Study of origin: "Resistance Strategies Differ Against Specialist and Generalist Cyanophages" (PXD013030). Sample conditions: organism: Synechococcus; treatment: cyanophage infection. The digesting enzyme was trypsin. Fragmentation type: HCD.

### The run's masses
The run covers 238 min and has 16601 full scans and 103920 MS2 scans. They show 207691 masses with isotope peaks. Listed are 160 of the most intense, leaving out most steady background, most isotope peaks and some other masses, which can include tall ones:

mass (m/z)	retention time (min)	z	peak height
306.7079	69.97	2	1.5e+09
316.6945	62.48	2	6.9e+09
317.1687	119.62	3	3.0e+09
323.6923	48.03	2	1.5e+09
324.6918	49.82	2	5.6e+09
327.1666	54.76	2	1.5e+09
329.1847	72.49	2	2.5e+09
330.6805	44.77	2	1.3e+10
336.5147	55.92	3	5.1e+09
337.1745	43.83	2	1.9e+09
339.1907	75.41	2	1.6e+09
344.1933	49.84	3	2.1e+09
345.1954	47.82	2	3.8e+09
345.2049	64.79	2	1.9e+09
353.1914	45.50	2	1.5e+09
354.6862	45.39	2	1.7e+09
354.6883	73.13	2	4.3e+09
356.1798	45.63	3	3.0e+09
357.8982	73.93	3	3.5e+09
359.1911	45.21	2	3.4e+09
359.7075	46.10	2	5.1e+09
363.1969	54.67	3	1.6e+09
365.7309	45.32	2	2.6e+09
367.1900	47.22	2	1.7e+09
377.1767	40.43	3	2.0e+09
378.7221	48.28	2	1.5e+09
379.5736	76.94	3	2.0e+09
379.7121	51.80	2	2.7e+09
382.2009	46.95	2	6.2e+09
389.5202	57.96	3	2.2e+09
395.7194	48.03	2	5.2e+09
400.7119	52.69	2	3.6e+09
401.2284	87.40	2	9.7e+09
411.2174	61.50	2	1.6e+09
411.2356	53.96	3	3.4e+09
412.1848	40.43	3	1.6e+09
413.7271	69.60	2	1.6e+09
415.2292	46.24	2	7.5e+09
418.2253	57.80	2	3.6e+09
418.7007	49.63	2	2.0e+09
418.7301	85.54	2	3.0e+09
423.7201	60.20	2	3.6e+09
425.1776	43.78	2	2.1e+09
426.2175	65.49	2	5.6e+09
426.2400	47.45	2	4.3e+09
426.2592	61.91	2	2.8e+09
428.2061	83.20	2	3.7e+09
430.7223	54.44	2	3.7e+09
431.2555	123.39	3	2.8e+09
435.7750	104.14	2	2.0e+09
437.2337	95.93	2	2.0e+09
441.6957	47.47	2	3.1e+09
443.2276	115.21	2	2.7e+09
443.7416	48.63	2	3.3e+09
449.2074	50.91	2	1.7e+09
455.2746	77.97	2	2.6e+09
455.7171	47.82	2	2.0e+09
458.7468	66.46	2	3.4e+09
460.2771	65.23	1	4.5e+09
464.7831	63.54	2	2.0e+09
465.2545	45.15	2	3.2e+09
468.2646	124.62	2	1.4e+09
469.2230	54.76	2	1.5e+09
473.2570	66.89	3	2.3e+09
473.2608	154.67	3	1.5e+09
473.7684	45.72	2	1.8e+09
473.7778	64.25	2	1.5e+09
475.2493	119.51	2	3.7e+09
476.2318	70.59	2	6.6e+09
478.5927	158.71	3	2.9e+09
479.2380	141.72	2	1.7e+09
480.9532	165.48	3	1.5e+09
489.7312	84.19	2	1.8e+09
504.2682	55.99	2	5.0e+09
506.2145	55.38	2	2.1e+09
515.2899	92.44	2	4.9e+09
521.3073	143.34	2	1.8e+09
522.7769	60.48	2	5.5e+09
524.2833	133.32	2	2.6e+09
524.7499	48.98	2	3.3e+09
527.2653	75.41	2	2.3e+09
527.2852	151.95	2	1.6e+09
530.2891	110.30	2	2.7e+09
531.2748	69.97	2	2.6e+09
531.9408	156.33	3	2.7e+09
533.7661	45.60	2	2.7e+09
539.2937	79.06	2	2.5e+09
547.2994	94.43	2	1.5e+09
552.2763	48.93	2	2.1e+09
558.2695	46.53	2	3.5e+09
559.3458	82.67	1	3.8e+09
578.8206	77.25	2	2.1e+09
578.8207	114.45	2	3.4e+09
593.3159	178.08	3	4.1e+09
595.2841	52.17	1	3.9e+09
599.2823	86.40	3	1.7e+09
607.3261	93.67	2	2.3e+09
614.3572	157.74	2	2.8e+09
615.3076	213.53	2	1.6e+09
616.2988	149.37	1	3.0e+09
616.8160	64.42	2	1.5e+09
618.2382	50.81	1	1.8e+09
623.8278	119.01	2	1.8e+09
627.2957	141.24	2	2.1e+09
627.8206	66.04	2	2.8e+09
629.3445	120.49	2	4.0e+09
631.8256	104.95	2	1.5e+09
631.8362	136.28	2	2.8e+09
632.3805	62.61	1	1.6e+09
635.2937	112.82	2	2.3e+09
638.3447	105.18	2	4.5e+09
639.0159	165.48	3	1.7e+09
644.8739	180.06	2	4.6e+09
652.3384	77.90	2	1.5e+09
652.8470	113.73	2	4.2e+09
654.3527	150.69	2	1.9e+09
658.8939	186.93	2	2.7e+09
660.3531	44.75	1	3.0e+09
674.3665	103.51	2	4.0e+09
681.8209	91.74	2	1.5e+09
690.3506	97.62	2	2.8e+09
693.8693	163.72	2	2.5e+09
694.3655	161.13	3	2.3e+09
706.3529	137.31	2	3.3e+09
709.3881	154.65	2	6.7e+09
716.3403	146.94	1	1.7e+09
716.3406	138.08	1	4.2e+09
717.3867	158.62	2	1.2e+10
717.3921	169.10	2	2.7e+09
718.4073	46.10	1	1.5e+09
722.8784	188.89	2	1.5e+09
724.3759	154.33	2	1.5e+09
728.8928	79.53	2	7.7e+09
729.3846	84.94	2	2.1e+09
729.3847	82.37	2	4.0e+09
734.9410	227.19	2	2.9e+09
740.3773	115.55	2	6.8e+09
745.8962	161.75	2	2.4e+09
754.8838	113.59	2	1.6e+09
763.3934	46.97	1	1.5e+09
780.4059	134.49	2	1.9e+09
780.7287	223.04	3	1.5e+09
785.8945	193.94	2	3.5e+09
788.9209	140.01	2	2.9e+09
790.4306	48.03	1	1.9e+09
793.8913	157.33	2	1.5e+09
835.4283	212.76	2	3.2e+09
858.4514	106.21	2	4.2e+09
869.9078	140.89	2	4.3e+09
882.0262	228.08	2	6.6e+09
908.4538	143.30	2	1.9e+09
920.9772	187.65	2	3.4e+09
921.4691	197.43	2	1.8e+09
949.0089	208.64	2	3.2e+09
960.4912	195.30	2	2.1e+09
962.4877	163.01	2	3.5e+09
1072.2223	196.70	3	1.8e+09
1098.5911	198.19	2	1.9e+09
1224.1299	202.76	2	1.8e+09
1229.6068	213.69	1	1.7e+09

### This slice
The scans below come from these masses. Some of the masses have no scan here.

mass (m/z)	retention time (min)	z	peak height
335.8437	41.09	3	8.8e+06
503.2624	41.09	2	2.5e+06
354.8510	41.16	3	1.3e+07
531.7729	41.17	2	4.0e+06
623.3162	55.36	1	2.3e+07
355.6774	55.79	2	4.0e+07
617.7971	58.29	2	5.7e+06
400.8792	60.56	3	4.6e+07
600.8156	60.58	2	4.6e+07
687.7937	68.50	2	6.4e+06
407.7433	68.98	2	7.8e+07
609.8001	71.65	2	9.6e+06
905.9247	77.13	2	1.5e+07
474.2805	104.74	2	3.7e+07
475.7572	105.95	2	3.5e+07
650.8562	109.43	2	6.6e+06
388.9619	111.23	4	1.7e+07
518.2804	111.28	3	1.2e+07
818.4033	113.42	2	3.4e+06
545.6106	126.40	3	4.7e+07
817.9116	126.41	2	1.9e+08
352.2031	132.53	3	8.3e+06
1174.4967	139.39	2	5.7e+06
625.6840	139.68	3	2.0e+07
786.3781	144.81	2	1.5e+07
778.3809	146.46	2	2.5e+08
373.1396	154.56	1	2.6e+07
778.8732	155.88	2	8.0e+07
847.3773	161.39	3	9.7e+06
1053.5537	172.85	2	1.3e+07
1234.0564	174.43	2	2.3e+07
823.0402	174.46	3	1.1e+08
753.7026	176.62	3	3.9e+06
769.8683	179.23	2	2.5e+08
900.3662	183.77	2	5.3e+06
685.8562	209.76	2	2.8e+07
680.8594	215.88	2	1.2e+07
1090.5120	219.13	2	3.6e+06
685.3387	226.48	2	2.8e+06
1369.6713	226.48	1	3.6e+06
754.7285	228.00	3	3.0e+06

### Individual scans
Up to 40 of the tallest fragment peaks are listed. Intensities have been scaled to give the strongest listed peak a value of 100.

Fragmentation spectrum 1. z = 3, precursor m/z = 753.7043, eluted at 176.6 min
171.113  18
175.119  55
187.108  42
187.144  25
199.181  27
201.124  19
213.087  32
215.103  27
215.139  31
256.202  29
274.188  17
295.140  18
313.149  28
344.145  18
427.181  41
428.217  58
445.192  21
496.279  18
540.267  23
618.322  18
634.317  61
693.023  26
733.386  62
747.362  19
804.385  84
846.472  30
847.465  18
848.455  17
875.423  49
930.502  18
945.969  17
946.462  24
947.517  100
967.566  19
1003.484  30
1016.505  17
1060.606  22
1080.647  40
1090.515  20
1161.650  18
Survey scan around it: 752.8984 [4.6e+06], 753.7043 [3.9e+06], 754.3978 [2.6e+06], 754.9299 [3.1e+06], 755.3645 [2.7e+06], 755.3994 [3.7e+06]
Putative peptide: ETPDIAVLAEESGAAGEQDSLR with an M+1 precursor (confidence 90%)
Fragment assignments: 175.12 = y1, 618.32 = y5, 747.36 = y6, 804.39 = y7, 875.42 = y8, 946.46 = y9, 1003.48 = y10, 1090.52 = y11, 213.09 = b2-18, 496.28 = internal-PDIAV

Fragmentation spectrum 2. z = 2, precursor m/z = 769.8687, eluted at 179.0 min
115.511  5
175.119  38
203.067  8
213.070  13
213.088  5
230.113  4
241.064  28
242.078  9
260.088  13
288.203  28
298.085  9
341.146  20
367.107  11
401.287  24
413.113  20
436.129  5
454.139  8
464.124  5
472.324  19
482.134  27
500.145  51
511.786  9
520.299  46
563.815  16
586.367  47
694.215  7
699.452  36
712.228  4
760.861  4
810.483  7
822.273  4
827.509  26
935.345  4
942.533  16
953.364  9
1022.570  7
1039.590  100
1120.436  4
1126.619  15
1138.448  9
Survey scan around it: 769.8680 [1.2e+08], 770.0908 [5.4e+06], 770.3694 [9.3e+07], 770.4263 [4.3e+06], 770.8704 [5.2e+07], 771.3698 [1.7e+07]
Putative peptide: C[Pyro-carbamidomethyl]PGDSPDQLNALIR (confidence 75%); alternatively something unlisted (confidence 25%)
Fragment assignments: 175.12 = y1, 288.20 = y2, 401.29 = y3, 472.32 = y4, 586.37 = y5, 699.45 = y6, 827.51 = y7, 942.53 = y8, 1039.59 = y9, 520.30 = y9(2+), 1126.62 = y10, 563.82 = y10(2+), 241.06 = b2, 298.09 = b3, 413.11 = b4, 500.15 = b5, 712.23 = b7, 953.36 = b9, 1138.45 = b11, 810.48 = y7-17, 1022.57 = y9-17, 511.79 = y9-17(2+), 482.13 = b5-18, 694.22 = b7-18, 822.27 = b8-18, 1120.44 = b11-18, 213.07 = a2, 760.86 = parent-18(2+), 203.07 = internal-DS, 213.09 = internal-PD, 242.08 = internal-GDS-18, 260.09 = internal-GDS, 341.15 = internal-PDQ

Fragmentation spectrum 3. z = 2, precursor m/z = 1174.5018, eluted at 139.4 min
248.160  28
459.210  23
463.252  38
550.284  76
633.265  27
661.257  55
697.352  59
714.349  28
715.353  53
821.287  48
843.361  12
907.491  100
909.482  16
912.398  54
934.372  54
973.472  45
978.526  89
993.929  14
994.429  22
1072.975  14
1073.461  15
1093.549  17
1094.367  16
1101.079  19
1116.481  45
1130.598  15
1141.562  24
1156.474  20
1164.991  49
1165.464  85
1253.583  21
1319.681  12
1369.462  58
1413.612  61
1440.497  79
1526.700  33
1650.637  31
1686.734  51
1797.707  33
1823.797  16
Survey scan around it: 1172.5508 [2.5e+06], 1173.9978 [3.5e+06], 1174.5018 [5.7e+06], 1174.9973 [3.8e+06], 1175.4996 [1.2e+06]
Putative peptide: DSGTYHC[Carbamidomethyl]IC[Carbamidomethyl]C[Carbamidomethyl]DAPLFSSQTK with an M+1 precursor (confidence 99%)
Fragment assignments: 248.16 = y2, 463.25 = y4, 550.28 = y5, 697.35 = y6, 907.49 = y8, 978.53 = y9, 1093.55 = y10, 1253.58 = y11, 1413.61 = y12, 1526.70 = y13, 1686.73 = y14, 1823.80 = y15, 912.40 = y15(2+), 993.93 = y16(2+), 1116.48 = y19(2+), 661.26 = b6, 821.29 = b7, 934.37 = b8, 1369.46 = b11, 1440.50 = b12, 1650.64 = b14, 1797.71 = b15, 633.27 = a6, 1164.99 = parent-18(2+), 994.43 = y16(2+) M+1

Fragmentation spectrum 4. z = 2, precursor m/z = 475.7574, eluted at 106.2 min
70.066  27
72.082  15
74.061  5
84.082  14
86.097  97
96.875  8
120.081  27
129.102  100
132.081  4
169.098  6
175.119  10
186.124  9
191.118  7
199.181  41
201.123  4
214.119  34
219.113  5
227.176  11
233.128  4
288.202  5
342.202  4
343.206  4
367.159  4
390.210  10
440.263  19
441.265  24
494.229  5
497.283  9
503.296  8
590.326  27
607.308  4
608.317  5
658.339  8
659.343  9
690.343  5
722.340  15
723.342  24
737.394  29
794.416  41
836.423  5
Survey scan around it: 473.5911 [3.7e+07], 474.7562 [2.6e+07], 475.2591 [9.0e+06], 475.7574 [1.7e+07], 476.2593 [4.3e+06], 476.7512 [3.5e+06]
Putative peptide: LLDLAM[Oxidation]EK with an M+2 precursor (confidence 30%); alternatively something unlisted (confidence 70%)
Fragment assignments: 494.23 = y4, 607.31 = y5, 722.34 = y6, 227.18 = b2, 342.20 = b3, 129.10 = y1-18, 658.34 = y6-64, 199.18 = a2, 84.08 = immonium K-17, 86.10 = immonium L/I, 608.32 = y5 M+1, 659.34 = y6-64 M+1, 723.34 = y6 M+1

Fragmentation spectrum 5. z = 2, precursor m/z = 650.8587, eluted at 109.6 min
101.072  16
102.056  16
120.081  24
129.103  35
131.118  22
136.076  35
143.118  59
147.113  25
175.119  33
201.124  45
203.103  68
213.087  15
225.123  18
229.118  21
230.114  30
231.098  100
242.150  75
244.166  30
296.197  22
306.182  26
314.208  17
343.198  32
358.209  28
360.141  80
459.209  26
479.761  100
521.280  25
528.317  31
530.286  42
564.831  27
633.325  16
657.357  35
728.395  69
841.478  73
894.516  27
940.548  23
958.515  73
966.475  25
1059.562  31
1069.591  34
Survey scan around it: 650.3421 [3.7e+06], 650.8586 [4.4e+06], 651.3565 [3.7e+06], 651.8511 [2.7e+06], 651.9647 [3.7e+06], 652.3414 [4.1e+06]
Putative peptide: LQTPGAM[Oxidation]VLAQR (confidence 90%)
Fragment assignments: 175.12 = y1, 958.52 = y9, 479.76 = y9(2+), 1059.56 = y10, 530.29 = y10(2+), 242.15 = b2, 343.20 = b3, 894.52 = y9-64, 521.28 = y10-18(2+), 225.12 = b2-17, 101.07 = immonium Q
Probable co-eluting peptide: TEEVLAEGINPK, charge 2, m/z 650.34; its peaks: 147.11 = y1, 231.10 = b2, 244.17 = y2, 358.21 = y3, 360.14 = b3, 459.21 = b4, 528.32 = y5, 657.36 = y6, 728.40 = y7, 841.48 = y8, 940.55 = y9, 1069.59 = y10

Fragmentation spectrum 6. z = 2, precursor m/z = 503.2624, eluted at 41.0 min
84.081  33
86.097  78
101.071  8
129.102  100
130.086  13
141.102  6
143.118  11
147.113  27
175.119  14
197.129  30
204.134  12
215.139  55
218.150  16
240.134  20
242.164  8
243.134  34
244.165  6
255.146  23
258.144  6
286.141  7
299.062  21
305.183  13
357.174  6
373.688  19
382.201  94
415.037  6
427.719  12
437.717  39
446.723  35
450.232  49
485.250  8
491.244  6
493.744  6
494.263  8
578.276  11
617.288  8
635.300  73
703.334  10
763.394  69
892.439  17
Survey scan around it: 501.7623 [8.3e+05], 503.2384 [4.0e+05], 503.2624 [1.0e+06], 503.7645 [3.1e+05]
Putative peptide: IEKGSGESAK (confidence 90%)
Fragment assignments: 147.11 = y1, 218.15 = y2, 305.18 = y3, 491.24 = y5, 578.28 = y6, 635.30 = y7, 763.39 = y8, 382.20 = y8(2+), 892.44 = y9, 446.72 = y9(2+), 243.13 = b2, 258.14 = b5(2+), 129.10 = y1-18, 130.09 = y1-17, 617.29 = y7-18, 373.69 = y8-17(2+), 437.72 = y9-18(2+), 215.14 = a2, 494.26 = parent-18(2+), 84.08 = immonium K-17, 86.10 = immonium L/I

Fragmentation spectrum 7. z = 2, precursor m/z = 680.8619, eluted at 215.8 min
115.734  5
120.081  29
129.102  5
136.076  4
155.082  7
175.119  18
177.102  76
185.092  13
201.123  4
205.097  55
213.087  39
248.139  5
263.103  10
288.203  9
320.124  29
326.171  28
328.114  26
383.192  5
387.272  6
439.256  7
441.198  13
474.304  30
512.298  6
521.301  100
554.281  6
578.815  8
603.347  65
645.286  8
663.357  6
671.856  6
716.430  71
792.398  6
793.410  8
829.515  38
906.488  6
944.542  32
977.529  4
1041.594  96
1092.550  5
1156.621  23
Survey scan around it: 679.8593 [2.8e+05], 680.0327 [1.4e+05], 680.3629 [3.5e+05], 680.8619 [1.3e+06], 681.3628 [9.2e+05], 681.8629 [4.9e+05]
Putative peptide: GFDPDLLESVLR (confidence 99%)
Fragment assignments: 175.12 = y1, 288.20 = y2, 387.27 = y3, 474.30 = y4, 603.35 = y5, 716.43 = y6, 829.52 = y7, 944.54 = y8, 1041.59 = y9, 521.30 = y9(2+), 1156.62 = y10, 578.82 = y10(2+), 205.10 = b2, 320.12 = b3, 645.29 = b6, 512.30 = y9-18(2+), 177.10 = a2, 671.86 = parent-18(2+), 185.09 = internal-DP-28, 213.09 = internal-DP, 263.10 = internal-FD, 326.17 = internal-PDL, 328.11 = internal-DPD, 439.26 = internal-PDLL, 441.20 = internal-DPDL, 120.08 = immonium F

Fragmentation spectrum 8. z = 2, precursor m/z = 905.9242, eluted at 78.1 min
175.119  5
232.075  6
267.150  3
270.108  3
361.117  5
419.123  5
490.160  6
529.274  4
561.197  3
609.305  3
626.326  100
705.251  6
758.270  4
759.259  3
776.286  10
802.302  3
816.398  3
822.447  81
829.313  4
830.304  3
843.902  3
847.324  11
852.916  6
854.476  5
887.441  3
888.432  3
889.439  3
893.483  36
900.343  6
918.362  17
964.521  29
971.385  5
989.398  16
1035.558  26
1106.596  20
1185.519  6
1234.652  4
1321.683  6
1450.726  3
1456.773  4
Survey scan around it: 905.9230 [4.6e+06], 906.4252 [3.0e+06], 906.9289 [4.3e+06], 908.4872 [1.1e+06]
Putative peptide: AC[Carbamidomethyl]EESQAAAAPVPPQER (confidence 99%)
Fragment assignments: 175.12 = y1, 529.27 = y4, 626.33 = y5, 822.45 = y7, 893.48 = y8, 964.52 = y9, 1035.56 = y10, 1106.60 = y11, 1234.65 = y12, 1321.68 = y13, 1450.73 = y14, 232.08 = b2, 361.12 = b3, 490.16 = b4, 705.25 = b6, 776.29 = b7, 847.32 = b8, 918.36 = b9, 989.40 = b10, 1185.52 = b12, 609.31 = y5-17, 758.27 = b7-18, 759.26 = b7-17, 829.31 = b8-18, 830.30 = b8-17, 900.34 = b9-18, 971.39 = b10-18, 419.12 = internal-C[Carbamidomethyl]EE

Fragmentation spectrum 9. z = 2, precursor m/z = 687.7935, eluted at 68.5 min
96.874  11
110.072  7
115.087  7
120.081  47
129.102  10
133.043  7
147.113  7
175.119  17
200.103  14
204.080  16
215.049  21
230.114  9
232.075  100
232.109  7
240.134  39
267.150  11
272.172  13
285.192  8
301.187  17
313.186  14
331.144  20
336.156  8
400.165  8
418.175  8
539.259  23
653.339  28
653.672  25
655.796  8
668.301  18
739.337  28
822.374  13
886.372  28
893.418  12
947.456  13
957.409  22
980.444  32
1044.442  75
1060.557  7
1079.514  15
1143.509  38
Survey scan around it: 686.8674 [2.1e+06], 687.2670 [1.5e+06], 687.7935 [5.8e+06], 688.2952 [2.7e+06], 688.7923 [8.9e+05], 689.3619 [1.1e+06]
Putative peptide: AC[Carbamidomethyl]VSAM[Oxidation]AESYNR (confidence 99%)
Fragment assignments: 175.12 = y1, 539.26 = y4, 668.30 = y5, 739.34 = y6, 886.37 = y7, 957.41 = y8, 1044.44 = y9, 1143.51 = y10, 232.08 = b2, 331.14 = b3, 418.18 = b4, 822.37 = y7-64, 980.44 = y9-64, 1079.51 = y10-64, 400.17 = b4-18, 204.08 = a2, 655.80 = parent-64(2+), 133.04 = immonium C(cam)

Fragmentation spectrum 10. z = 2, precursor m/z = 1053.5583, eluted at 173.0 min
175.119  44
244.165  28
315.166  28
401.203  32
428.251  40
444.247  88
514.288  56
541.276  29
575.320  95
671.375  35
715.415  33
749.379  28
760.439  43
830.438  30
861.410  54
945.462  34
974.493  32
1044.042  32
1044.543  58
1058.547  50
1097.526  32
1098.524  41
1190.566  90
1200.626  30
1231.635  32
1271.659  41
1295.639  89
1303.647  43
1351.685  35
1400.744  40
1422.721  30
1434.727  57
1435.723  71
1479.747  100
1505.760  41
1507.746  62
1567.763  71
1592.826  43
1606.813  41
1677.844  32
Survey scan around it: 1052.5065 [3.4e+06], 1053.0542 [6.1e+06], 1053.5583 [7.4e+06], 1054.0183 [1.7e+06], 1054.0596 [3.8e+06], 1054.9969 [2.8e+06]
Putative peptide: ITGLELGADDYVVK[Carbamidomethyl]PFSPK (confidence 40%); alternatively something unlisted (confidence 60%)
Fragment assignments: 244.17 = y2, 575.32 = y5, 760.44 = y6, 1351.69 = y11, 1422.72 = y12, 1479.75 = y13, 1592.83 = y14, 514.29 = b5, 1044.54 = parent-18(2+), 401.20 = internal-TGLE

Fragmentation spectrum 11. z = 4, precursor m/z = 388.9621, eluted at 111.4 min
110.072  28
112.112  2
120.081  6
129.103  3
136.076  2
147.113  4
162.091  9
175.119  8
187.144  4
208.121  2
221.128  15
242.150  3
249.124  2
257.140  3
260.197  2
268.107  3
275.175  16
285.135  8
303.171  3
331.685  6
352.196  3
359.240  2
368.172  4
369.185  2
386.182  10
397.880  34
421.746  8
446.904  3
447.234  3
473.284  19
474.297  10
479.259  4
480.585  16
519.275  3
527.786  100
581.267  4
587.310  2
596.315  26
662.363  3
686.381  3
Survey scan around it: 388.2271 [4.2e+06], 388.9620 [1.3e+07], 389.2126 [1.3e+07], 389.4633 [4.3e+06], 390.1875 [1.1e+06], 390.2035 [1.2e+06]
Putative peptide: ITFHPDRPDVLSR (confidence 99%)
Fragment assignments: 175.12 = y1, 686.38 = y6, 421.75 = y7(2+), 479.26 = y8(2+), 527.79 = y9(2+), 352.20 = y9(3+), 397.88 = y10(3+), 446.90 = y11(3+), 480.59 = y12(3+), 596.32 = b5, 519.28 = y9-17(2+), 587.31 = y10-18(2+), 187.14 = a2, 221.13 = internal-TF-28, 249.12 = internal-TF, 257.14 = internal-FH-28, 285.14 = internal-FH, 368.17 = internal-TFH-18, 386.18 = internal-TFH, 581.27 = internal-PDRPD, 110.07 = immonium H, 120.08 = immonium F, 447.23 = y11(3+) M+1

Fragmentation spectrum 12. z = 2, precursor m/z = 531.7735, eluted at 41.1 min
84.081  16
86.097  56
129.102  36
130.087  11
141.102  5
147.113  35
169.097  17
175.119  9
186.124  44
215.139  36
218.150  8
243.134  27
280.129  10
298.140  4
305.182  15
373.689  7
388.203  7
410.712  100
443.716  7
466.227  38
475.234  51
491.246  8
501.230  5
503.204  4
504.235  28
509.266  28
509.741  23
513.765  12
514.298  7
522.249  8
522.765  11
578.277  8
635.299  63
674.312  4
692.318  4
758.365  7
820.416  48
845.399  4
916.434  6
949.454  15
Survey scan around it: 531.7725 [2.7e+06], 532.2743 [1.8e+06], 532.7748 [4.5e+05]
Relative to scan 6, this peptide measures about 57.02 Da heavier. Recurring here: that scan's b2, y1, y2, y3, y5, y6 and y7. Shifted by that mass, divided by the ion's charge: that scan's y8 to 820.42, y8(2+) to 410.71, y9 to 949.45, y9(2+) to 475.23.
Putative peptide: IEK[Carbamidomethyl]GSGESAK (confidence 70%); alternatively something unlisted (confidence 30%)
Fragment assignments: 147.11 = y1, 218.15 = y2, 305.18 = y3, 491.25 = y5, 578.28 = y6, 635.30 = y7, 820.42 = y8, 410.71 = y8(2+), 949.45 = y9, 475.23 = y9(2+), 243.13 = b2, 758.37 = b7, 845.40 = b8, 916.43 = b9, 129.10 = y1-18, 130.09 = y1-17, 466.23 = y9-18(2+), 215.14 = a2, 522.77 = parent-18(2+), 84.08 = immonium K-17, 86.10 = immonium L/I

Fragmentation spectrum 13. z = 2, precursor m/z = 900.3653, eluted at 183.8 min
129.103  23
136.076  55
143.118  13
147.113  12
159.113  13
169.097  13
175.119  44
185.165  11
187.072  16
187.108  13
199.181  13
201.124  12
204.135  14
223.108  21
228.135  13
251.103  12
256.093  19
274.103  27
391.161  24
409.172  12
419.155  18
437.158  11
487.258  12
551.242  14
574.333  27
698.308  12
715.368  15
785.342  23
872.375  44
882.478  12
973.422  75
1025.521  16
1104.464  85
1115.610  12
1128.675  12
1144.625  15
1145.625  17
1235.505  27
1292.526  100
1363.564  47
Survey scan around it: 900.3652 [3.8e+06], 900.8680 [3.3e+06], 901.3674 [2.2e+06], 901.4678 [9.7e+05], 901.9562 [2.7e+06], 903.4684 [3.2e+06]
Putative peptide: ADSYAGMMTSSFNMMR (confidence 99%)
Fragment assignments: 175.12 = y1, 551.24 = y4, 698.31 = y5, 785.34 = y6, 872.38 = y7, 973.42 = y8, 1104.46 = y9, 1235.51 = y10, 1292.53 = y11, 1363.56 = y12, 187.07 = b2, 274.10 = b3, 256.09 = b3-18, 419.16 = b4-18, 223.11 = internal-SY-28, 251.10 = internal-SY, 136.08 = immonium Y

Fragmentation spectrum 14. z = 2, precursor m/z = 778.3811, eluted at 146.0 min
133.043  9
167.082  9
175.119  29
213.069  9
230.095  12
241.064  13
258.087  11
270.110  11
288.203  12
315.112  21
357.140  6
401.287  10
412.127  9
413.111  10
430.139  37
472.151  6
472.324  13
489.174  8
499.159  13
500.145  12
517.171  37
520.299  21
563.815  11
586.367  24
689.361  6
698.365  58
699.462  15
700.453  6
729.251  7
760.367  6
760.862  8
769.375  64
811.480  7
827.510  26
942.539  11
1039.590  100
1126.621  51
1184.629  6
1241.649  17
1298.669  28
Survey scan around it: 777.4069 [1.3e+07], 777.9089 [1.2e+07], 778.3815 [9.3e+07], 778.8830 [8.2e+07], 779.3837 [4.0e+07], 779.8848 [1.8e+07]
Putative peptide: C[Carbamidomethyl]PGDSPDQLNALIR (confidence 99%)
Fragment assignments: 175.12 = y1, 288.20 = y2, 401.29 = y3, 472.32 = y4, 586.37 = y5, 827.51 = y7, 942.54 = y8, 1039.59 = y9, 520.30 = y9(2+), 1126.62 = y10, 563.82 = y10(2+), 1241.65 = y11, 1298.67 = y12, 698.37 = y13(2+), 258.09 = b2, 315.11 = b3, 430.14 = b4, 517.17 = b5, 729.25 = b7, 689.36 = y13-18(2+), 412.13 = b4-18, 499.16 = b5-18, 133.04 = a1, 230.10 = a2, 489.17 = a5, 769.38 = parent-18(2+), 270.11 = internal-PGD, 357.14 = internal-PGDS

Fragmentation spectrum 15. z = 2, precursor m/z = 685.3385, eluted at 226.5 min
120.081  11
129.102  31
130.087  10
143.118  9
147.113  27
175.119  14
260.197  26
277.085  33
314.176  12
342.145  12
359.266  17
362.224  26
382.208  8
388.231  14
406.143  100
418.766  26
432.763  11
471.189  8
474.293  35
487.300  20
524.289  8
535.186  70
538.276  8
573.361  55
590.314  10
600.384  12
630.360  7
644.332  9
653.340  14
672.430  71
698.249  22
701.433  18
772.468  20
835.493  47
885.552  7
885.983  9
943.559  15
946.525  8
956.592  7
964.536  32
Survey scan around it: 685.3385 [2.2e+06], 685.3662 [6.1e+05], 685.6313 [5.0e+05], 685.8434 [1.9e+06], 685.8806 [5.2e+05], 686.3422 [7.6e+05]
Putative peptide: [Gln->pyro-Glu]-QFM[Oxidation]EYVVDVLK (confidence 99%)
Fragment assignments: 147.11 = y1, 260.20 = y2, 359.27 = y3, 474.29 = y4, 573.36 = y5, 672.43 = y6, 835.49 = y7, 964.54 = y8, 406.14 = b3, 535.19 = b4, 698.25 = b5, 129.10 = y1-18, 130.09 = y1-17, 946.53 = y8-18, 342.15 = b3-64, 471.19 = b4-64, 653.34 = parent-64(2+), 277.09 = internal-M[Oxidation]E, 120.08 = immonium F

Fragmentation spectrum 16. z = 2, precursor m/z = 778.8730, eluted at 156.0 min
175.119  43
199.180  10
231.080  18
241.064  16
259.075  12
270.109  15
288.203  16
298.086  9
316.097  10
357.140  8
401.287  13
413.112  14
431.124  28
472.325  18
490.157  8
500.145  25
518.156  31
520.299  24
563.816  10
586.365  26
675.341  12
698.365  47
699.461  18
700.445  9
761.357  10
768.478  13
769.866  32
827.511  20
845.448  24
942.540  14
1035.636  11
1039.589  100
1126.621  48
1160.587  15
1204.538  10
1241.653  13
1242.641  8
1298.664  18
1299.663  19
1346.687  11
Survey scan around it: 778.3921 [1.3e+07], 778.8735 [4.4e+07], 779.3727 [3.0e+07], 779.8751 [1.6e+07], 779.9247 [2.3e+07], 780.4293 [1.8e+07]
Putative peptide: unknown

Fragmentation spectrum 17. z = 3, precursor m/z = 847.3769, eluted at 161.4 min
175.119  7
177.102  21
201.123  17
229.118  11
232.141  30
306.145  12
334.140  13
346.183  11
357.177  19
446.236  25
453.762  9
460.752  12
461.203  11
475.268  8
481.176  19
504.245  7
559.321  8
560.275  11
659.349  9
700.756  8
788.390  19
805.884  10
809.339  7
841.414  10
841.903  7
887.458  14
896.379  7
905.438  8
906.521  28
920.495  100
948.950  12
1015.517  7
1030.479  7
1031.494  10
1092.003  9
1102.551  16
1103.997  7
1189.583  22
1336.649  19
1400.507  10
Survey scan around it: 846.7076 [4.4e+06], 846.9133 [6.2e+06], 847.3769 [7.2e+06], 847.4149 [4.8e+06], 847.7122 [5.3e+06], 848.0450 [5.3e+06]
Putative peptide: [Carbamidomethyl]-FEM[Oxidation]YSQASC[Carbamidomethyl]GDDGLPHLIVDGR (confidence 65%); alternatively FE[Carbamidomethyl]M[Oxidation]YSQASC[Carbamidomethyl]GDDGLPHLIVDGR (confidence 10%); alternatively something unlisted (confidence 25%)
These differ only in where the modification sits.
Fragment assignments for the first candidate: 175.12 = y1, 232.14 = y2, 446.24 = y4, 559.32 = y5, 906.52 = y8, 453.76 = y8(2+), 805.88 = y15(2+), 905.44 = y17(2+), 948.95 = y18(2+), 1030.48 = y19(2+), 1104.00 = y20(2+), 334.14 = b2, 481.18 = b3, 1400.51 = b12-64, 177.10 = a1, 306.15 = a2

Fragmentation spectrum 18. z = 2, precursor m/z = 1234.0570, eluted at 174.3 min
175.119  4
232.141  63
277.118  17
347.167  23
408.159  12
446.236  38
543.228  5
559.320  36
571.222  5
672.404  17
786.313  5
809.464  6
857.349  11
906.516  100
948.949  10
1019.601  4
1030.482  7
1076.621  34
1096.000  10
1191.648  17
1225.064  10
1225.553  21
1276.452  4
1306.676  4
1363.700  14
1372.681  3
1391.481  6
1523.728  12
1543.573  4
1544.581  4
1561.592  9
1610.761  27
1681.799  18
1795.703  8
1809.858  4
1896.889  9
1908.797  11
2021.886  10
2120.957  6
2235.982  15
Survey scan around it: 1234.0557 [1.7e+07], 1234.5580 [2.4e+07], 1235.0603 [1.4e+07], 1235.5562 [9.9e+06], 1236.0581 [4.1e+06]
Putative peptide: FEMYSQASC[Carbamidomethyl]GDDGLPHLIVDGR (confidence 99%)
Fragment assignments: 175.12 = y1, 232.14 = y2, 347.17 = y3, 446.24 = y4, 559.32 = y5, 672.40 = y6, 809.46 = y7, 906.52 = y8, 1019.60 = y9, 1076.62 = y10, 1191.65 = y11, 1306.68 = y12, 1363.70 = y13, 1523.73 = y14, 1610.76 = y15, 1681.80 = y16, 1809.86 = y17, 1896.89 = y18, 948.95 = y18(2+), 1030.48 = y19(2+), 1096.00 = y20(2+), 277.12 = b2, 408.16 = b3, 571.22 = b4, 786.31 = b6, 857.35 = b7, 1276.45 = b11, 1391.48 = b12, 1561.59 = b14, 1795.70 = b16, 1908.80 = b17, 2021.89 = b18, 2120.96 = b19, 2235.98 = b20, 1543.57 = b14-18, 1544.58 = b14-17, 543.23 = a4, 1225.55 = parent-17(2+)

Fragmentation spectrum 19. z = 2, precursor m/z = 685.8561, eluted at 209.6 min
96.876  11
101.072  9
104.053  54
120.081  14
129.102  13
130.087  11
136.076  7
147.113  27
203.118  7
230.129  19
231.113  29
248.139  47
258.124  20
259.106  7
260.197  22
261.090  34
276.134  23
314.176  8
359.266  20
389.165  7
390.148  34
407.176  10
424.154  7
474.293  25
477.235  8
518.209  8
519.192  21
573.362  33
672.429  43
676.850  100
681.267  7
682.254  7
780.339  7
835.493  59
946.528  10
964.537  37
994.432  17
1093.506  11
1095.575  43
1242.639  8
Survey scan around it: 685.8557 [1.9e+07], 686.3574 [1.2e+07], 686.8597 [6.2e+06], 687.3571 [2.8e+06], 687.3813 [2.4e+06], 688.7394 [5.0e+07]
Relative to scan 15, the neutral mass is about 1.04 Da heavier. The peaks in common include scan 15's y1, y2, y3, y4, y5, y6, y7 and y8. Shifted by that mass: scan 15's b3 to 407.18.
Putative peptide: QFMEYVVDVLK (confidence 99%)
Fragment assignments: 147.11 = y1, 260.20 = y2, 359.27 = y3, 474.29 = y4, 573.36 = y5, 672.43 = y6, 835.49 = y7, 964.54 = y8, 1095.58 = y9, 1242.64 = y10, 276.13 = b2, 407.18 = b3, 129.10 = y1-18, 130.09 = y1-17, 946.53 = y8-18, 258.12 = b2-18, 259.11 = b2-17, 389.17 = b3-18, 390.15 = b3-17, 518.21 = b4-18, 519.19 = b4-17, 681.27 = b5-18, 682.25 = b5-17, 780.34 = b6-18, 994.43 = b8-18, 1093.51 = b9-18, 101.07 = a1, 248.14 = a2, 676.85 = parent-18(2+), 261.09 = internal-ME, 424.15 = internal-MEY, 477.24 = internal-YVVD, 104.05 = immonium M, 120.08 = immonium F, 136.08 = immonium Y

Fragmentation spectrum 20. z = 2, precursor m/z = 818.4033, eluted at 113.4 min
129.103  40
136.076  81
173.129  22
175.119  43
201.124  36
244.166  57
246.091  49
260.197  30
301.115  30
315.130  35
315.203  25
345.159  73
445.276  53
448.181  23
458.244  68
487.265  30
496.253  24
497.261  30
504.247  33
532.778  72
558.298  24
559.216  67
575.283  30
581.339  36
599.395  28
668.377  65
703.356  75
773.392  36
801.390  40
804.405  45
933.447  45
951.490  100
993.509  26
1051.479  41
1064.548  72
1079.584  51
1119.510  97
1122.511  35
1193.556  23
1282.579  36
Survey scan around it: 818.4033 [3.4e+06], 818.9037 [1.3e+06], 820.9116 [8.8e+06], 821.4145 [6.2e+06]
Putative peptide: SIIEAAN[Deamidated]YATNPTNR (confidence 95%)
Fragment assignments: 175.12 = y1, 487.27 = y4, 773.39 = y7, 1051.48 = y9, 1122.51 = y10, 1193.56 = y11, 201.12 = b2, 173.13 = a2, 136.08 = immonium Y

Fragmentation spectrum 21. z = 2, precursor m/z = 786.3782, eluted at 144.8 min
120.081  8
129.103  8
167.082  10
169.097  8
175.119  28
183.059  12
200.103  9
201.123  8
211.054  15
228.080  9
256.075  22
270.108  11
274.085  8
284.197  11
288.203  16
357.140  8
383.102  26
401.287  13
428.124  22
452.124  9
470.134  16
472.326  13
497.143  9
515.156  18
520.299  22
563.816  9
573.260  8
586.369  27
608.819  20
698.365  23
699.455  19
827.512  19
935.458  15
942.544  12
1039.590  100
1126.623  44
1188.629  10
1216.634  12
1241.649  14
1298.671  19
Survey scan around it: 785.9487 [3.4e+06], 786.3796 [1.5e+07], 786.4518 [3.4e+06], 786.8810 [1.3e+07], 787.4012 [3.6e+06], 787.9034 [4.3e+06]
Compared with scan 14, this peptide measures about 15.99 Da heavier. Shared peaks include scan 14's y7, y8, y9, y9(2+), y10, y10(2+), y11 and y12. Shifted by that mass: that scan's b2 to 274.09.
Putative peptide: C[Carbamidomethyl]P[Oxidation]GDSPDQLNALIR (confidence 90%)
Fragment assignments: 175.12 = y1, 288.20 = y2, 401.29 = y3, 472.33 = y4, 586.37 = y5, 699.46 = y6, 827.51 = y7, 942.54 = y8, 1039.59 = y9, 520.30 = y9(2+), 1126.62 = y10, 563.82 = y10(2+), 1241.65 = y11, 1298.67 = y12, 274.09 = b2, 256.08 = b2-18, 428.12 = b4-18, 515.16 = b5-18, 357.14 = internal-GDSP

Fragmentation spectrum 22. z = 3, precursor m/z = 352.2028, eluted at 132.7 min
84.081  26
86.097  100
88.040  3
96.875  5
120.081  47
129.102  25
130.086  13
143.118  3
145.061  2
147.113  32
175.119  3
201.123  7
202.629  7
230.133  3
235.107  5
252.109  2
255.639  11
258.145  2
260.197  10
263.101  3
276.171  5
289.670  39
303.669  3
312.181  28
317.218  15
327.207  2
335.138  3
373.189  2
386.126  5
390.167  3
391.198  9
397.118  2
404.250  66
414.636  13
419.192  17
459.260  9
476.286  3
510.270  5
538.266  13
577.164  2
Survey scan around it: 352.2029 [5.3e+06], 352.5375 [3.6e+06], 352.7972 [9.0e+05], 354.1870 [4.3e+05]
Putative peptide: FKDFISGLK (confidence 99%)
Fragment assignments: 147.11 = y1, 260.20 = y2, 317.22 = y3, 404.25 = y4, 202.63 = y4(2+), 276.17 = b2, 391.20 = b3, 538.27 = b4, 129.10 = y1-18, 130.09 = y1-17, 373.19 = b3-18, 510.27 = a4, 145.06 = internal-SG, 201.12 = internal-IS, 235.11 = internal-DF-28, 258.15 = internal-ISG, 263.10 = internal-DF, 84.08 = immonium K-17, 86.10 = immonium L/I, 88.04 = immonium D, 120.08 = immonium F

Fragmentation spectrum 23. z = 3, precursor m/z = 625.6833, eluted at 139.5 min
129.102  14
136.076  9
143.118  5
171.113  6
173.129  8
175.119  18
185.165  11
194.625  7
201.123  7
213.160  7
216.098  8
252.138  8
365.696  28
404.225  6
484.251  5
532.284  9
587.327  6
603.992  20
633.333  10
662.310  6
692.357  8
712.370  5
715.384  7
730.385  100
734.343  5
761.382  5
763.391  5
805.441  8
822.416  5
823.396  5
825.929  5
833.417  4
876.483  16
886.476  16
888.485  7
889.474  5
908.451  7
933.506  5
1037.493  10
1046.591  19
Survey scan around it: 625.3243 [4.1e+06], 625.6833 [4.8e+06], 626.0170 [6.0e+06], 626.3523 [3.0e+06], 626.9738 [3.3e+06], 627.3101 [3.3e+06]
Putative peptide: GLKETYIALGVPTQSAAR (confidence 99%)
Fragment assignments: 175.12 = y1, 404.23 = y4, 532.28 = y5, 633.33 = y6, 730.39 = y7, 365.70 = y7(2+), 886.48 = y9, 171.11 = b2, 692.36 = b6, 805.44 = b7, 876.48 = b8, 1046.59 = b10, 712.37 = y7-18, 143.12 = a2, 216.10 = internal-QS, 136.08 = immonium Y

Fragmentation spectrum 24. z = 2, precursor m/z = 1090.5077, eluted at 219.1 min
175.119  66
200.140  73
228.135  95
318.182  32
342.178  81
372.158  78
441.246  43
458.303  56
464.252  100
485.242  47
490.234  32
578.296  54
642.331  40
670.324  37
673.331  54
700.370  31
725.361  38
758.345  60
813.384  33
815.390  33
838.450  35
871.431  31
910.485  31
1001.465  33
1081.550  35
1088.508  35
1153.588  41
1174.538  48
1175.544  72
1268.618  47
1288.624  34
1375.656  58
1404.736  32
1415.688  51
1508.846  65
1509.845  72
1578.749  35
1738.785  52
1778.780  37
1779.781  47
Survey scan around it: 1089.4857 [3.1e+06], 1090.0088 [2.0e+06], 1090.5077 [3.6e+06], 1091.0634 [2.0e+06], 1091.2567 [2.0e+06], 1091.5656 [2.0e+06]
Putative peptide: NINVC[Carbamidomethyl]YFDSDILFNPYGK with an M+1 precursor (confidence 90%)
Fragment assignments: 464.25 = y4, 578.30 = y5, 725.36 = y6, 838.45 = y7, 1153.59 = y10, 1268.62 = y11, 1415.69 = y12, 1578.75 = y13, 1738.79 = y14, 228.14 = b2, 342.18 = b3, 441.25 = b4, 200.14 = a2

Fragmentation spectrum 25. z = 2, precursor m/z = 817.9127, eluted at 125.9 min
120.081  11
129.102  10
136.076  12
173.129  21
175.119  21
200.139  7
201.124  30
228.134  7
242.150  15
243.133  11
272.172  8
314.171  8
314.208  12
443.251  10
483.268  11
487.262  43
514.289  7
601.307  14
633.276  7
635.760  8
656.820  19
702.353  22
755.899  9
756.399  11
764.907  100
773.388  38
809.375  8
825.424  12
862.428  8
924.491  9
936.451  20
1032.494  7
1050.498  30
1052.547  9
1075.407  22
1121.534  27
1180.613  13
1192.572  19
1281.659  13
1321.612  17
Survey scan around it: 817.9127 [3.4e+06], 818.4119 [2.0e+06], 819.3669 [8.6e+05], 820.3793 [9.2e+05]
Compared with scan 20, this peptide measures about 0.98 Da lighter. Recurring here: scan 20's b2, y1, y4 and y7. Moved by the same mass: scan 20's y9 to 1050.50, y10 to 1121.53, y11 to 1192.57.
Putative peptide: SIIEAANYATNPTNR (confidence 99%)
Fragment assignments: 175.12 = y1, 487.26 = y4, 601.31 = y5, 702.35 = y6, 773.39 = y7, 936.45 = y8, 1050.50 = y9, 1121.53 = y10, 1192.57 = y11, 1321.61 = y12, 201.12 = b2, 314.21 = b3, 443.25 = b4, 514.29 = b5, 862.43 = b8, 1032.49 = y9-18, 173.13 = a2, 243.13 = internal-IE, 314.17 = internal-IEA, 136.08 = immonium Y

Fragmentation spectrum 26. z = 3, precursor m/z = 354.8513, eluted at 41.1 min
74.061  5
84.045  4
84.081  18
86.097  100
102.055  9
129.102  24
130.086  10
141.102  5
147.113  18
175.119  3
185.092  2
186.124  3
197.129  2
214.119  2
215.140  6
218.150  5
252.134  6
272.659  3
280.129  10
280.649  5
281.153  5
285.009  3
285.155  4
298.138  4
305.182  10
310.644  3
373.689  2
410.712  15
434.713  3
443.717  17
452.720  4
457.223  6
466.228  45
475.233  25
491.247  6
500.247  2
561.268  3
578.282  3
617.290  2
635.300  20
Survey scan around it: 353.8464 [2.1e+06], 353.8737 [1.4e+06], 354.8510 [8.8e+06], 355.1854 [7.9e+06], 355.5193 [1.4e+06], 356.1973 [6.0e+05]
Relative to scan 6, the neutral mass is about 57.02 Da heavier. Recurring here: scan 6's y1, y2, y3, y5, y6 and y7. Shifted by that mass, divided by the ion's charge: that scan's y8(2+) to 410.71, y9(2+) to 475.23.
Putative peptide: IEK[Carbamidomethyl]GSGESAK (confidence 85%); alternatively something unlisted (confidence 15%)
Fragment assignments: 147.11 = y1, 74.06 = y1(2+), 218.15 = y2, 305.18 = y3, 491.25 = y5, 578.28 = y6, 635.30 = y7, 410.71 = y8(2+), 475.23 = y9(2+), 129.10 = y1-18, 130.09 = y1-17, 617.29 = y7-18, 466.23 = y9-18(2+), 215.14 = a2, 84.05 = immonium E-18, 84.08 = immonium K-17, 86.10 = immonium L/I, 102.06 = immonium E

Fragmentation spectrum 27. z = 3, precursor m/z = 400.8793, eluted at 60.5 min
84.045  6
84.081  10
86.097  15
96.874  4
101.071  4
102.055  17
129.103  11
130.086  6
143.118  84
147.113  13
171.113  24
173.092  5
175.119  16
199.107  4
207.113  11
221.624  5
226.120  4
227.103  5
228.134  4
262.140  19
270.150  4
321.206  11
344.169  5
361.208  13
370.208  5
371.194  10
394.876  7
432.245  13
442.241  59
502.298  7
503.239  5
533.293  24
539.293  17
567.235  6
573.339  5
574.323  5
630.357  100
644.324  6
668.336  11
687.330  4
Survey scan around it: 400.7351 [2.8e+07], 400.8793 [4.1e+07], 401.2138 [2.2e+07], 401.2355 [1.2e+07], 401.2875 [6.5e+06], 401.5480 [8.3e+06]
Putative peptide: ARVDPETAVDK (confidence 99%)
Fragment assignments: 147.11 = y1, 262.14 = y2, 361.21 = y3, 432.25 = y4, 533.29 = y5, 442.24 = b4, 221.62 = b4(2+), 539.29 = b5, 270.15 = b5(2+), 668.34 = b6, 129.10 = y1-18, 130.09 = y1-17, 644.32 = y6-18, 371.19 = y7-18(2+), 394.88 = parent-18(3+), 84.05 = immonium E-18, 84.08 = immonium K-17, 102.06 = immonium E

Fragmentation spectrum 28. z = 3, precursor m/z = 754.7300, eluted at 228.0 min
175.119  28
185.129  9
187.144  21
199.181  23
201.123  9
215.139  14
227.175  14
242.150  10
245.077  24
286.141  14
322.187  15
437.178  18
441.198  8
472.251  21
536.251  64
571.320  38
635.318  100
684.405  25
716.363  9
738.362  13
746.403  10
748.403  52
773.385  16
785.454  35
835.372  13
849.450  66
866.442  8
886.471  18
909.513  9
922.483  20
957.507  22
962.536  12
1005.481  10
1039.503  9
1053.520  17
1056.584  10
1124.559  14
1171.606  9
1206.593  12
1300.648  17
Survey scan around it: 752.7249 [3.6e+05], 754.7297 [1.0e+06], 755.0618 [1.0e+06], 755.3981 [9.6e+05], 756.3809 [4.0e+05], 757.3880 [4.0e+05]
Putative peptide: ILSEC[Carbamidomethyl]LGLAVDELTIVVM[Oxidation]DR (confidence 99%)
Fragment assignments: 175.12 = y1, 437.18 = y3, 536.25 = y4, 635.32 = y5, 748.40 = y6, 849.45 = y7, 962.54 = y8, 1206.59 = y10, 227.18 = b2, 716.36 = b6, 773.39 = b7, 886.47 = b8, 957.51 = b9, 1056.58 = b10, 1171.61 = b11, 1300.65 = b12, 472.25 = y4-64, 571.32 = y5-64, 684.41 = y6-64, 785.45 = y7-64, 199.18 = a2, 185.13 = internal-LA, 187.14 = internal-LT-28, 201.12 = internal-LS, 215.14 = internal-LT, 242.15 = internal-GLA, 245.08 = internal-DE, 286.14 = internal-AVD
Probable co-eluting peptide: VDGLAMALAVMDFR, charge 2, m/z 754.89; its peaks: 322.19 = y2, 738.36 = y6, 922.48 = y8, 1053.52 = y9, 1124.56 = y10

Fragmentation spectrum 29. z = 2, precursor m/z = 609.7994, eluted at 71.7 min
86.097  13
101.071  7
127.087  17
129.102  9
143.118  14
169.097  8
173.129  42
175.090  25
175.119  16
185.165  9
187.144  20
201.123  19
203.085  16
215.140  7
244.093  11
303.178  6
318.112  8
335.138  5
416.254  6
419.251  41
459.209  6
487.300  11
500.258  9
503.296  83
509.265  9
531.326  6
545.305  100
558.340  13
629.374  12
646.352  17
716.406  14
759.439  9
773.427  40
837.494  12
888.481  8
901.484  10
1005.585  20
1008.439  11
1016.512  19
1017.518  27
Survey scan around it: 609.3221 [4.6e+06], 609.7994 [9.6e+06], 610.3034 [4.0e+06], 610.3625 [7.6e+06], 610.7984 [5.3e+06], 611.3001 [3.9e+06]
Putative peptide: AMDQGSAAALQR (confidence 99%)
Fragment assignments: 175.12 = y1, 303.18 = y2, 487.30 = y4, 558.34 = y5, 629.37 = y6, 716.41 = y7, 773.43 = y8, 901.48 = y9, 1016.51 = y10, 203.09 = b2, 318.11 = b3, 175.09 = a2, 86.10 = immonium L/I, 101.07 = immonium Q

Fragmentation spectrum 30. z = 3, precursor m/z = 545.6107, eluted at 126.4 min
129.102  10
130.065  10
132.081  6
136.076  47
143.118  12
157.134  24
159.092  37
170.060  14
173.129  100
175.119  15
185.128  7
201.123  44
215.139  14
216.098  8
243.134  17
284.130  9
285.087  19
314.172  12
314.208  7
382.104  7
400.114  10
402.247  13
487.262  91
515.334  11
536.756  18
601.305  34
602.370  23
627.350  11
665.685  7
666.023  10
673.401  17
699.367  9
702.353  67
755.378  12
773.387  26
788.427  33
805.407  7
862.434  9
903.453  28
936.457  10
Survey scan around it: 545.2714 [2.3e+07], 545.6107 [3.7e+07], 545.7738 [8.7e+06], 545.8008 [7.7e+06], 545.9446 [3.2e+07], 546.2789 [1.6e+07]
Same neutral mass as scan 25, at another charge. Recurring here: that scan's b3, b8, y1, y4, y5, y6, y7 and y8.
Putative peptide: SIIEAANYATNPTNR (confidence 99%)
Fragment assignments: 175.12 = y1, 487.26 = y4, 601.31 = y5, 702.35 = y6, 773.39 = y7, 936.46 = y8, 201.12 = b2, 314.21 = b3, 699.37 = b7, 862.43 = b8, 755.38 = y7-18, 173.13 = a2, 215.14 = internal-IE-28, 216.10 = internal-TN, 243.13 = internal-IE, 314.17 = internal-IEA, 136.08 = immonium Y

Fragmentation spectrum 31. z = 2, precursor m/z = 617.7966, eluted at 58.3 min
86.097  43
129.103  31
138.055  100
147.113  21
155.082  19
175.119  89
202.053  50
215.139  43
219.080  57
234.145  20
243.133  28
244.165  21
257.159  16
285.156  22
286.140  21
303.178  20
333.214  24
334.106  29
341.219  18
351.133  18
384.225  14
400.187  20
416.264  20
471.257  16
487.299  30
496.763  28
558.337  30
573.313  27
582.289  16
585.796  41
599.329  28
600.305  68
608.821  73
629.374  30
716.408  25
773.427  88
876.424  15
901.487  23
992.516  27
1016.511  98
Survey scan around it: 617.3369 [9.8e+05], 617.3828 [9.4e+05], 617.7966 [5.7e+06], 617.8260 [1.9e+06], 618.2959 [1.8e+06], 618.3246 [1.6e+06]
Against scan 29, this peptide measures about 15.99 Da heavier. Recurring here: that scan's y2, y4, y5, y6, y7, y8, y9 and y10. Shifted by that mass: scan 29's b2 to 219.08, b3 to 334.11.
Putative peptide: AM[Oxidation]DQGSAAALQR (confidence 99%)
Fragment assignments: 175.12 = y1, 303.18 = y2, 416.26 = y3, 487.30 = y4, 558.34 = y5, 629.37 = y6, 716.41 = y7, 773.43 = y8, 901.49 = y9, 1016.51 = y10, 219.08 = b2, 334.11 = b3, 155.08 = b2-64, 585.80 = parent-64(2+), 384.23 = internal-AALQ, 86.10 = immonium L/I

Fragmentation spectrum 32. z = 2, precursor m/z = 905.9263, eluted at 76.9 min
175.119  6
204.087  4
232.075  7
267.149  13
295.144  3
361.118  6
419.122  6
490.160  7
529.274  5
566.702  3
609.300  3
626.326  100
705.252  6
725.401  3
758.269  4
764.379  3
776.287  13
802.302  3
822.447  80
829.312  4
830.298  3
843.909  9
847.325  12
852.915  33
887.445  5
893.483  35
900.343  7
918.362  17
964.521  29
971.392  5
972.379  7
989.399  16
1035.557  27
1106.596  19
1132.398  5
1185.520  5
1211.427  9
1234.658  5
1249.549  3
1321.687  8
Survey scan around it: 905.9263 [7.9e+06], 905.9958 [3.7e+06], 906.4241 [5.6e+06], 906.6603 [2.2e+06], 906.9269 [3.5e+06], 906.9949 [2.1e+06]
The same precursor as scan 8. Recurring here: scan 8's y5, y7, y8, y9, y10, y11, y12 and y13.
Putative peptide: AC[Carbamidomethyl]EESQAAAAPVPPQER (confidence 99%)
Fragment assignments: 175.12 = y1, 529.27 = y4, 626.33 = y5, 725.40 = y6, 822.45 = y7, 893.48 = y8, 964.52 = y9, 1035.56 = y10, 1106.60 = y11, 1234.66 = y12, 1321.69 = y13, 232.08 = b2, 361.12 = b3, 490.16 = b4, 705.25 = b6, 776.29 = b7, 847.33 = b8, 918.36 = b9, 989.40 = b10, 1185.52 = b12, 609.30 = y5-17, 829.31 = b8-18, 830.30 = b8-17, 971.39 = b10-18, 972.38 = b10-17, 419.12 = internal-C[Carbamidomethyl]EE

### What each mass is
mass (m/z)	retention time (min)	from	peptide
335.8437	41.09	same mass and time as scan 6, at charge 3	IEKGSGESAK
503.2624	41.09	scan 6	IEKGSGESAK
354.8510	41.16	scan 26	IEK[Carbamidomethyl]GSGESAK
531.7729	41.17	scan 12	IEK[Carbamidomethyl]GSGESAK (uncertain)
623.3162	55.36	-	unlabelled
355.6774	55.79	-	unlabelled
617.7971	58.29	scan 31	AM[Oxidation]DQGSAAALQR
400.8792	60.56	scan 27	ARVDPETAVDK
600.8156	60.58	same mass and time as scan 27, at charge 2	ARVDPETAVDK
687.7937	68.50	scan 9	AC[Carbamidomethyl]VSAM[Oxidation]AESYNR
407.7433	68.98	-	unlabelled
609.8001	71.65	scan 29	AMDQGSAAALQR
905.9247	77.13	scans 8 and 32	AC[Carbamidomethyl]EESQAAAAPVPPQER
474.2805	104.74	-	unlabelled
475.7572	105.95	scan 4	LLDLAM[Oxidation]EK with an M+2 precursor (only a guess)
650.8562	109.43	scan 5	LQTPGAM[Oxidation]VLAQR
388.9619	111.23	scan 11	ITFHPDRPDVLSR
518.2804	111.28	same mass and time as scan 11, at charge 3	ITFHPDRPDVLSR
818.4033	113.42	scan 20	SIIEAAN[Deamidated]YATNPTNR
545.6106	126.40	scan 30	SIIEAANYATNPTNR
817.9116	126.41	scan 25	SIIEAANYATNPTNR
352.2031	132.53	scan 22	FKDFISGLK
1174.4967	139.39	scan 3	DSGTYHC[Carbamidomethyl]IC[Carbamidomethyl]C[Carbamidomethyl]DAPLFSSQTK with an M+1 precursor
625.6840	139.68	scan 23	GLKETYIALGVPTQSAAR
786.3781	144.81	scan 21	C[Carbamidomethyl]P[Oxidation]GDSPDQLNALIR
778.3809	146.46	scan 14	C[Carbamidomethyl]PGDSPDQLNALIR
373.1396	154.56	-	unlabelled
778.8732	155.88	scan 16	unlabelled
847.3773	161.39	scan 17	[Carbamidomethyl]-FEM[Oxidation]YSQASC[Carbamidomethyl]GDDGLPHLIVDGR (uncertain)
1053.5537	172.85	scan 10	ITGLELGADDYVVK[Carbamidomethyl]PFSPK (only a guess)
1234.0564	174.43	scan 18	FEMYSQASC[Carbamidomethyl]GDDGLPHLIVDGR
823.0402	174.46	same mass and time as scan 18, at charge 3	FEMYSQASC[Carbamidomethyl]GDDGLPHLIVDGR
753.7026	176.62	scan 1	ETPDIAVLAEESGAAGEQDSLR with an M+1 precursor
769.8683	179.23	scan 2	C[Pyro-carbamidomethyl]PGDSPDQLNALIR (uncertain)
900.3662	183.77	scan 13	ADSYAGMMTSSFNMMR
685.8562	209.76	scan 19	QFMEYVVDVLK
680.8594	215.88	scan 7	GFDPDLLESVLR
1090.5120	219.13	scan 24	NINVC[Carbamidomethyl]YFDSDILFNPYGK with an M+1 precursor
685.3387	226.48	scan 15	[Gln->pyro-Glu]-QFM[Oxidation]EYVVDVLK
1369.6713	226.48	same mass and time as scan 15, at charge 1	[Gln->pyro-Glu]-QFM[Oxidation]EYVVDVLK
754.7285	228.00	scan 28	ILSEC[Carbamidomethyl]LGLAVDELTIVVM[Oxidation]DR